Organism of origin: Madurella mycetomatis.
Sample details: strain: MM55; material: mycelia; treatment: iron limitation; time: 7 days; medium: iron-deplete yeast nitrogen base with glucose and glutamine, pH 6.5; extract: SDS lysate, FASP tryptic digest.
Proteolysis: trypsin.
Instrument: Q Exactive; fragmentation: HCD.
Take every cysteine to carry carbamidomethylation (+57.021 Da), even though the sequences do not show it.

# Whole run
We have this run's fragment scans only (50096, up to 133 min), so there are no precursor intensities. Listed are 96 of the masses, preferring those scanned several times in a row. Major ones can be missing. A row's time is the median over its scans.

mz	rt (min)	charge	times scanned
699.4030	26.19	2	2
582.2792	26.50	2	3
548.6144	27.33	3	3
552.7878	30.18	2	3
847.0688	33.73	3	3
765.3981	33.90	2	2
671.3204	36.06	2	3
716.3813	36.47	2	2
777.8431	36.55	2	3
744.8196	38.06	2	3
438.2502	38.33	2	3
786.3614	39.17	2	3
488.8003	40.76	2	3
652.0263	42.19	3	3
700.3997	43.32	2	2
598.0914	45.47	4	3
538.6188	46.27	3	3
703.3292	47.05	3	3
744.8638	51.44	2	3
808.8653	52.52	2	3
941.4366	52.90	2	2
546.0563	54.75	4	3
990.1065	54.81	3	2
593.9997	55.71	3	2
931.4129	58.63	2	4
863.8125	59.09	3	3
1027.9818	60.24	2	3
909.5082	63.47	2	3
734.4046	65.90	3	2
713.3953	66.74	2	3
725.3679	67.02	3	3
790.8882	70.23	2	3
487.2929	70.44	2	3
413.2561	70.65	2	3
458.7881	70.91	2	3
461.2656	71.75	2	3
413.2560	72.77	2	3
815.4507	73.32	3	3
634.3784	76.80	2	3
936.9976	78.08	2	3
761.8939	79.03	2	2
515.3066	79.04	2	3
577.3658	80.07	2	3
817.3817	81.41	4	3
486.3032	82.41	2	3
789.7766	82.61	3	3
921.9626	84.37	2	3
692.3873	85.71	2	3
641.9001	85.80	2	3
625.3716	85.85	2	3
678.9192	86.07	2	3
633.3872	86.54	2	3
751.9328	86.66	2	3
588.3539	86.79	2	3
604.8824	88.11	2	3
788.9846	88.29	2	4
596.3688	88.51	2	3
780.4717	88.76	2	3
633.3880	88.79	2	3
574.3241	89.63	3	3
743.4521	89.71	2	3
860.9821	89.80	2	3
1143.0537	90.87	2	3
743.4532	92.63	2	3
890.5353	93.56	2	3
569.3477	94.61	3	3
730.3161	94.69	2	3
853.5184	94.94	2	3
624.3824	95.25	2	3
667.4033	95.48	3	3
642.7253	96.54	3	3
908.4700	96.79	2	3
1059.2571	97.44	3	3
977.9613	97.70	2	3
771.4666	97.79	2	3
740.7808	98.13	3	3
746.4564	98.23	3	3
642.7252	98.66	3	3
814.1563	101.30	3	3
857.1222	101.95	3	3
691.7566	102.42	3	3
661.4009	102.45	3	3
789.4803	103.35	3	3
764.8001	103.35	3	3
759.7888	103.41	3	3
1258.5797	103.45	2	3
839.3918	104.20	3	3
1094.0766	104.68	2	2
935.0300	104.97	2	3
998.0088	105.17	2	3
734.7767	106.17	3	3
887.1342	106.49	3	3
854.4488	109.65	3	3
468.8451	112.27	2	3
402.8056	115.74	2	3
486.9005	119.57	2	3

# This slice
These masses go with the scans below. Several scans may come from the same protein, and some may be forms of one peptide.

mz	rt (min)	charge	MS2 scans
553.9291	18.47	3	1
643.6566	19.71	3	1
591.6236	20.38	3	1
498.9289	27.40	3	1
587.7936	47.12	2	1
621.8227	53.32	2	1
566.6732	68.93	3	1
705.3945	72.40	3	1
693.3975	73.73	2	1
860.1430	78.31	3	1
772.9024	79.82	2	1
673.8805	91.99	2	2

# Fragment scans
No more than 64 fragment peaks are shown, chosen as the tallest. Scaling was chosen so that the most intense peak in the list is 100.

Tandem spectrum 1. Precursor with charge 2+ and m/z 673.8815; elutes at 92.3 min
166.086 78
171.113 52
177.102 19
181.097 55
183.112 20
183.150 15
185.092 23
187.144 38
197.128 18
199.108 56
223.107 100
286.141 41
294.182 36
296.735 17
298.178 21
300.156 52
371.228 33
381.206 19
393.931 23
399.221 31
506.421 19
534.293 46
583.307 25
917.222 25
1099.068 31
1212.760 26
Suggested sequence: LGEVVTTIPTIGF [fairly confident, 95%]; alternatively IGEVVTTIPTIGF [doubtful, 5%]
Leucine and isoleucine cannot be told apart here.
From: ADP-ribosylation factor (MMYC01_203001, A0A175W7B7)
Ion assignments for the leading candidate: y1 +F = 166.086, y2 +G = 223.107, y5 +PTI = 534.293, b2 +LG = 171.113, b3 +E = 300.156, b4 +V = 399.221, a4 = 371.228, int(PT-H2O) = 181.097, int(PT) = 199.108, int(GEV) = 286.141

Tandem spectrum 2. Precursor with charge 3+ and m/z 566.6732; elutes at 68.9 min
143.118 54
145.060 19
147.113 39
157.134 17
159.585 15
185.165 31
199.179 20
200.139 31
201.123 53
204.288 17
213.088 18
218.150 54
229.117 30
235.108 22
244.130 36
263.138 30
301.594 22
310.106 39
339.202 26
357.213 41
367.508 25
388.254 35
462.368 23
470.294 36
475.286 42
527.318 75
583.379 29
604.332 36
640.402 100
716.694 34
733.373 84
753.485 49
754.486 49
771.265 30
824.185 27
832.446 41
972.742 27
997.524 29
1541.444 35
Suggested sequence: GLIKDLIIVEESGIAK [confident, 99%]
From: Alanine--tRNA ligase (ALA1, A0A175W3M3)
Ion assignments: y1 +K = 147.113, y2 +A = 218.150, y4 +GI = 388.254, y5 +S = 475.286, y6 +E = 604.332, y7 +E = 733.373, y8 +V = 832.446, b5 = 527.318, b6 +L = 640.402, b7 +I = 753.485, y2-H2O = 200.139, y2-NH3 = 201.123, a2 = 143.118, int(SG) = 145.060, int(DL) = 229.117, int(KD) = 244.130, int(IKD) = 357.213, int(LIKD) = 470.294

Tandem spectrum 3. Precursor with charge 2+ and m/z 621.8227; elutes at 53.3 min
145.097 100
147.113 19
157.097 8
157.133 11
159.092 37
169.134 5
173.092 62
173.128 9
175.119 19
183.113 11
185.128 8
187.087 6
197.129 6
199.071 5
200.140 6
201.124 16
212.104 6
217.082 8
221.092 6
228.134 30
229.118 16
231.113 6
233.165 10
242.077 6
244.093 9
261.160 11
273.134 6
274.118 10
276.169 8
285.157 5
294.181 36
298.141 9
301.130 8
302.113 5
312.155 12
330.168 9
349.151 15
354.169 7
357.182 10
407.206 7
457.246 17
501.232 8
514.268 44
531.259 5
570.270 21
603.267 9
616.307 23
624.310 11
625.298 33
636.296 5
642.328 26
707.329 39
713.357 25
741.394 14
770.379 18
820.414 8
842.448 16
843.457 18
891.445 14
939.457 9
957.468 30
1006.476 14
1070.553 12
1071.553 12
Suggested sequence: TALDTVQGYFK [confident, 99%]
From: Alanine--tRNA ligase (ALA1, A0A175W3M3)
Ion assignments: y1 +K = 147.113, y2 +F = 294.181, y3 +Y = 457.246, y4 +G = 514.268, y5 +Q = 642.328, y6 +V = 741.394, y7 +T = 842.448, y8 +D = 957.468, y9 +L = 1070.553, b2 +TA = 173.092, y2-H2O = 276.169, y5-NH3 = 625.298, y8-H2O = 939.457, a2 = 145.097, int(AL-CO) = 157.133, int(TV-CO) = 173.128, int(TV-H2O) = 183.113, int(AL) = 185.128, int(DT-H2O) = 199.071, int(VQ-CO) = 200.140, int(TV) = 201.124, int(DT) = 217.082, int(GY) = 221.092, int(VQ) = 228.134, int(LD) = 229.118, int(VQG) = 285.157, int(LDT-H2O) = 312.155, int(LDT) = 330.168, int(QGY) = 349.151, y7 13C = 843.457, y9 13C = 1071.553

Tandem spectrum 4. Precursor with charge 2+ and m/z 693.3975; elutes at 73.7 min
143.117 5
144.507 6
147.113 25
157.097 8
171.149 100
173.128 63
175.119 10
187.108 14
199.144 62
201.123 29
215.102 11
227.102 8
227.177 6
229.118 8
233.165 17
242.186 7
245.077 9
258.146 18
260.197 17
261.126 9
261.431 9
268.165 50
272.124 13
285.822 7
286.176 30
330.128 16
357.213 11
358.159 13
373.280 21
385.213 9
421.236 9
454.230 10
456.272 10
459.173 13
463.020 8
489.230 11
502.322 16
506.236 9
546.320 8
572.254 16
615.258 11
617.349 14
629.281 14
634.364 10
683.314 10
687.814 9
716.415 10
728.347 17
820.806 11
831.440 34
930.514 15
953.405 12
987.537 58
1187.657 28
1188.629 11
Suggested sequence: VVSIGVDVDELLK [confident, 99%]
From: Alanine--tRNA ligase (ALA1, A0A175W3M3)
Ion assignments: y1 +K = 147.113, y2 +L = 260.197, y3 +L = 373.280, y4 +E = 502.322, y5 +D = 617.349, y6 +V = 716.415, y7 +D = 831.440, y8 +V = 930.514, y9 +G = 987.537, y11 +SI = 1187.657, b2 +VV = 199.144, b3 +S = 286.176, y2-H2O = 242.186, b3-H2O = 268.165, a2 = 171.149, int(GV) = 157.097, int(SI-CO) = 173.128, int(VS) = 187.108, int(SI) = 201.123, int(VD) = 215.102, int(LL) = 227.177, int(DE) = 245.077, int(SIG) = 258.146, int(GVD) = 272.124, int(DVD) = 330.128, int(VSIG) = 357.213, int(DEL) = 358.159, int(DVDE) = 459.173

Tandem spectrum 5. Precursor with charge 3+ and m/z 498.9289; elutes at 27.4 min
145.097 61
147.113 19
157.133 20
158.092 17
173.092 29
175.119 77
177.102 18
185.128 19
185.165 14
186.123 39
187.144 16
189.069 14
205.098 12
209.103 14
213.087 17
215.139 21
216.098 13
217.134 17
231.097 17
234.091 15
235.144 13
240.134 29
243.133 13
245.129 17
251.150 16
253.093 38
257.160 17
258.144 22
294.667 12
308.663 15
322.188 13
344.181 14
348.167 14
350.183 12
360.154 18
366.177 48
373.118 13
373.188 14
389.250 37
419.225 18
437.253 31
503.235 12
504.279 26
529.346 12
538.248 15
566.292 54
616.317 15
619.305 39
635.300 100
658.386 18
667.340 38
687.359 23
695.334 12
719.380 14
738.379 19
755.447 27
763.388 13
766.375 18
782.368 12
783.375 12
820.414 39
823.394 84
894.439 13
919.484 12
Suggested sequence: LDHIHALEFGSQK [confident, 99%]
From: Alanine--tRNA ligase (ALA1, A0A175W3M3)
Ion assignments: y1 +K = 147.113, y4 +GSQ = 419.225, y5 +F = 566.292, y6 +E = 695.334, y6^2 = 348.167, b3 +LDH = 366.177, b4^2 +I = 240.134, b5 +H = 616.317, b5^2 = 308.663, b6 +A = 687.359, b6^2 = 344.181, y2-H2O = 257.160, y2-NH3 = 258.144, y3-NH3^2 = 173.092, int(IHA) = 322.188, int(DHIH) = 503.235

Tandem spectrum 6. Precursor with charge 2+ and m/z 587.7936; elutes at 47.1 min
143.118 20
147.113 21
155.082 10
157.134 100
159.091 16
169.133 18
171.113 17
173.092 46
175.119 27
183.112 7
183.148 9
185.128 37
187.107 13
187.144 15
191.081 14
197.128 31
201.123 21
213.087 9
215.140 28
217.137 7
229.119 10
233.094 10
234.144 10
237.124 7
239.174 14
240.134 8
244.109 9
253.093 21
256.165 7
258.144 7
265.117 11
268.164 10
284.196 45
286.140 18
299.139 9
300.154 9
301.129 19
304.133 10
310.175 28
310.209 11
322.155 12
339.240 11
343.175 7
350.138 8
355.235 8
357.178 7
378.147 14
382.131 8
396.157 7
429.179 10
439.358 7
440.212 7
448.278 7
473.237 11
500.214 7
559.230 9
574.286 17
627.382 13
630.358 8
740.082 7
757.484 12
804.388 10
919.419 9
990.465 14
Suggested sequence: AIADVMTYYK [confident, 99%]
From: Alanine--tRNA ligase (ALA1, A0A175W3M3)
Ion assignments: y1 +K = 147.113, y2 +Y = 310.175, y3 +Y = 473.237, y4 +T = 574.286, y6 +VM = 804.388, y7 +D = 919.419, y8 +A = 990.465, b2 +AI = 185.128, b3 +A = 256.165, a2 = 157.134, int(ADV) = 286.140, int(IAD) = 300.154, int(MTY-H2O) = 378.147, int(MTY) = 396.157

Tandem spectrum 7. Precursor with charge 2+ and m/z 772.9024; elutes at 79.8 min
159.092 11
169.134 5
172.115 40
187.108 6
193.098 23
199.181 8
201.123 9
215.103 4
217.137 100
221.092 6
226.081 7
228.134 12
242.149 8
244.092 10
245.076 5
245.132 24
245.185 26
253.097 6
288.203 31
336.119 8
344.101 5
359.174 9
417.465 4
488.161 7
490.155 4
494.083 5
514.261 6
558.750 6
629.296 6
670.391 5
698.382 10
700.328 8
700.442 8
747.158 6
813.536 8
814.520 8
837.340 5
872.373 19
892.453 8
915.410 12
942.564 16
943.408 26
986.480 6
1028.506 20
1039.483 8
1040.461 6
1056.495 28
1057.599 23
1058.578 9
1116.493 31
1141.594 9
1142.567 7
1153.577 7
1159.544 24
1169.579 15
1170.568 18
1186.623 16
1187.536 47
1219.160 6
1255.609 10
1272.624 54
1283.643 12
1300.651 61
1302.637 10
Suggested sequence: MLNEDELRDALLL [confident, 99%]
From: ADP-ribosylation factor (MMYC01_203001, A0A175W7B7)
Ion assignments: y2 +LL = 245.185, y6 = 700.442, y8 +EL = 942.564, y9 +D = 1057.599, y10 +E = 1186.623, y11 +N = 1300.651, b2 +ML = 245.132, b3 +N = 359.174, b9 = 1116.493, b9^2 = 558.750, b10 +A = 1187.536, y11-NH3 = 1283.643, y12-H2O^2 = 698.382, a2 = 217.137, a10 = 1159.544, int(NE-H2O) = 226.081, int(LN) = 228.134, int(NE) = 244.092, int(ED) = 245.076, int(NEDE) = 488.161, int(DELR) = 514.261

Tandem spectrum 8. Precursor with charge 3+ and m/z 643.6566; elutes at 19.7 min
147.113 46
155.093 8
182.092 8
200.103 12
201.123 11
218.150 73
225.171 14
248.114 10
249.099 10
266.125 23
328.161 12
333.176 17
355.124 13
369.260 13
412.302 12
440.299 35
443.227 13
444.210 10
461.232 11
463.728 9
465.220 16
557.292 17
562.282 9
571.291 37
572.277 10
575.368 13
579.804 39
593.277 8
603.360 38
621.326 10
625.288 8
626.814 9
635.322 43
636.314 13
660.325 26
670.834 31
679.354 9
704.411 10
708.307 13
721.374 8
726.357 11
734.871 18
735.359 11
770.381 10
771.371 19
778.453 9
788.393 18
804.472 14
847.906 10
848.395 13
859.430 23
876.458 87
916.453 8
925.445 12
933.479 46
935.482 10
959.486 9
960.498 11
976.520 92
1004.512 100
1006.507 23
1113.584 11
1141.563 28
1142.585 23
Suggested sequence: RLVAYTGDGAHQAQQDAK [confident, 99%]
From: Alanine--tRNA ligase (ALA1, A0A175W3M3)
Ion assignments: y1 +K = 147.113, y2 +A = 218.150, y3 +D = 333.176, y4 +Q = 461.232, y6 +AQ = 660.325, y7 +Q = 788.393, y8 +H = 925.445, b3 +RLV = 369.260, b4 +A = 440.299, b5 +Y = 603.360, b6 +T = 704.411, b8 +GD = 876.458, b9 +G = 933.479, b10 +A = 1004.512, b11 +H = 1141.563, b11^2 = 571.291, b12^2 +Q = 635.322, b13^2 +A = 670.834, b14^2 +Q = 734.871, y2-NH3 = 201.123, y4-H2O = 443.227, y4-NH3 = 444.210, y5-NH3 = 572.277, y7-H2O = 770.381, y7-NH3 = 771.371, b8-NH3 = 859.430, b9-NH3 = 916.453, b11-H2O^2 = 562.282, b12-NH3^2 = 626.814, b14-NH3^2 = 726.357, b16-NH3^2 = 847.906, a4 = 412.302, a5 = 575.368, a10 = 976.520, a11 = 1113.584, int(QA) = 200.103, int(HQ) = 266.125, int(QAQ) = 328.161, int(HQAQ) = 465.220

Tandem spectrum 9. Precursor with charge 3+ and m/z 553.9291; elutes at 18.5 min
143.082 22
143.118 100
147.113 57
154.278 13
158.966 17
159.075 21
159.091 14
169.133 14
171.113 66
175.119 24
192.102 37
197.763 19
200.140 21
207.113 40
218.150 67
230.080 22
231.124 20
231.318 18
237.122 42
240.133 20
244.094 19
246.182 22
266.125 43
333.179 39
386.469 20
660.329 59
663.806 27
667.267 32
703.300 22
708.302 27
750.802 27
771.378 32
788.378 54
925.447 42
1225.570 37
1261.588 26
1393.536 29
Against scan 8, this peptide measures about 269.18 Da lighter. The peaks in common include scan 8's y1, y2, y3, y6, y7 and y8. Shifted by that mass: that scan's b4 to 171.113 (b2 here).
Suggested sequence: VAYTGDGAHQAQQDAK [confident, 99%]
From: Alanine--tRNA ligase (ALA1, A0A175W3M3)
Ion assignments: y1 +K = 147.113, y2 +A = 218.150, y3 +D = 333.179, y4^2 +Q = 231.124, y6 +AQ = 660.329, y7 +Q = 788.378, y8 +H = 925.447, y12 = 1225.570, y13^2 +T = 663.806, b2 +VA = 171.113, y2-H2O = 200.140, a2 = 143.118, int(TG) = 159.075, int(QD) = 244.094, int(HQ) = 266.125

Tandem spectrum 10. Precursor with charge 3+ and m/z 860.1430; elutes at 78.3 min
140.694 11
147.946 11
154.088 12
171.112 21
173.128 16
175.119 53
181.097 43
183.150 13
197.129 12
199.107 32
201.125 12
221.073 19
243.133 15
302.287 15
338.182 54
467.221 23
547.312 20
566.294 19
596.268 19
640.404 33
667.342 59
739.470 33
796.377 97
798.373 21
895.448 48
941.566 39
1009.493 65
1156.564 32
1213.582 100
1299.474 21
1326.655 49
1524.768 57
Suggested sequence: LKLGEVVTTIPTIGFNVETVEYR [confident, 99%]
From: ADP-ribosylation factor (MMYC01_203001, A0A175W7B7)
Ion assignments: y1 +R = 175.119, y2 +Y = 338.182, y3 +E = 467.221, y4 +V = 566.294, y5 +T = 667.342, y6 +E = 796.377, y7 +V = 895.448, y8 +N = 1009.493, y9 +F = 1156.564, y10 +G = 1213.582, y11 +I = 1326.655, y13 +PT = 1524.768, b6 = 640.404, b7 +V = 739.470, b9 +TT = 941.566, int(LG) = 171.112, int(VT-CO) = 173.128, int(PT-H2O) = 181.097, int(PT) = 199.107, int(VT) = 201.125

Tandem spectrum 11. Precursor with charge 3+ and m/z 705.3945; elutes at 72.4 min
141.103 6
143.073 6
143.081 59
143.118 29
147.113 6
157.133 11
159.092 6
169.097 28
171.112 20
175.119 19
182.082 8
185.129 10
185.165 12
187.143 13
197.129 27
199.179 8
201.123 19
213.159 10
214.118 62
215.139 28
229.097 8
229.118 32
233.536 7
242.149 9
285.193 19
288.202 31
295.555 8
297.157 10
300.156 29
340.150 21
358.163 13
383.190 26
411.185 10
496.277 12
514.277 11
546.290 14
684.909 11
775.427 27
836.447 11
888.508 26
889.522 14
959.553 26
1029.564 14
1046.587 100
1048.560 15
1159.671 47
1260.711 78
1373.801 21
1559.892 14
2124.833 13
Suggested sequence: AAAVELDALTISALTKEELR [confident, 99%]
From: Alanine--tRNA ligase (ALA1, A0A175W3M3)
Ion assignments: y1 +R = 175.119, y2 +L = 288.202, y4 +EE = 546.290, y6 +TK = 775.427, y7 +L = 888.508, y8 +A = 959.553, y9 +S = 1046.587, y10 +I = 1159.671, y11 +T = 1260.711, y12 +L = 1373.801, y14 +DA = 1559.892, b2 +AA = 143.081, b3 +A = 214.118, y9-NH3 = 1029.564, b9-H2O = 836.447, int(AV-CO) = 143.118, int(AL-CO) = 157.133, int(AV) = 171.112, int(AL) = 185.129, int(LT-CO) = 187.143, int(LT-H2O) = 197.129, int(IS) = 201.123, int(LT) = 215.139, int(VE) = 229.118, int(AAV) = 242.149, int(AVE) = 300.156, int(ELD-H2O) = 340.150, int(ELD) = 358.163

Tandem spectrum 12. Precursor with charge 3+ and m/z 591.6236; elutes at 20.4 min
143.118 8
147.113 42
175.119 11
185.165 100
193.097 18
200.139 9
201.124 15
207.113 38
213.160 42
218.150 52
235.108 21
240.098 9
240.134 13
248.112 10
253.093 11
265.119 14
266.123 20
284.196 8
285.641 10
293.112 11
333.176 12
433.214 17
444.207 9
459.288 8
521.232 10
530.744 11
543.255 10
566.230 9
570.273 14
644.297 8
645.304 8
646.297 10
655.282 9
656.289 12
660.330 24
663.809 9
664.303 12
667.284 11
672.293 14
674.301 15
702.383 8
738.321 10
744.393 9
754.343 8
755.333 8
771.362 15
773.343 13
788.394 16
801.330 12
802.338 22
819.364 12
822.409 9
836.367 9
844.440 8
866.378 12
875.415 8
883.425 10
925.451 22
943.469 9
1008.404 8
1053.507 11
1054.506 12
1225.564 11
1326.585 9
Relative to scan 9, the neutral mass is about 113.08 Da heavier. Shared peaks include scan 9's y1, y2, y3, y6, y7, y8, y12 and y13^2. Shifted by that mass: scan 9's b2 to 284.196 (b3 here).
Suggested sequence: LVAYTGDGAHQAQQDAK [confident, 99%]
From: Alanine--tRNA ligase (ALA1, A0A175W3M3)
Ion assignments: y1 +K = 147.113, y2 +A = 218.150, y3 +D = 333.176, y6 +AQQ = 660.330, y7 +Q = 788.394, y8 +H = 925.451, y10 +GA = 1053.507, y12 +GD = 1225.564, y13 +T = 1326.585, y13^2 = 663.809, b2 +LV = 213.160, b3 +A = 284.196, y2-H2O = 200.139, y2-NH3 = 201.124, y4-NH3 = 444.207, y7-NH3 = 771.362, y13-NH3^2 = 655.282, a2 = 185.165, int(AY-CO) = 207.113, int(AY) = 235.108, int(YT) = 265.119, int(HQ) = 266.123, y10 13C = 1054.506

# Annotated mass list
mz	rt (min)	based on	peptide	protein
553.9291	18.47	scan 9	VAYTGDGAHQAQQDAK	ALA1
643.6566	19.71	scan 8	RLVAYTGDGAHQAQQDAK	ALA1
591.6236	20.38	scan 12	LVAYTGDGAHQAQQDAK	ALA1
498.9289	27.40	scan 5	LDHIHALEFGSQK	ALA1
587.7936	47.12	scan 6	AIADVMTYYK	ALA1
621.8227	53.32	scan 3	TALDTVQGYFK	ALA1
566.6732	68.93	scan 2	GLIKDLIIVEESGIAK	ALA1
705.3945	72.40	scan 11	AAAVELDALTISALTKEELR	ALA1
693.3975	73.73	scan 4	VVSIGVDVDELLK	ALA1
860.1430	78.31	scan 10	LKLGEVVTTIPTIGFNVETVEYR	ADP-ribosylation factor (A0A175W7B7)
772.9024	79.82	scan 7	MLNEDELRDALLL	ADP-ribosylation factor (A0A175W7B7)
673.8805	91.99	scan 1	LGEVVTTIPTIGF	ADP-ribosylation factor (A0A175W7B7)

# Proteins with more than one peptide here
- Scans 1, 7 and 10: 3 peptides of ADP-ribosylation factor (MMYC01_203001, A0A175W7B7). These scans cover residues 40-62 and 113-125 of its 184 residues.
- Scans 2, 3, 4, 5, 6, 8, 9, 11 and 12: 9 peptides of Alanine--tRNA ligase (ALA1, A0A175W3M3). These scans cover residues 783-795, 819-834, 838-855, 861-873, 879-898, 922-932 and 954-963 of its 1051 residues.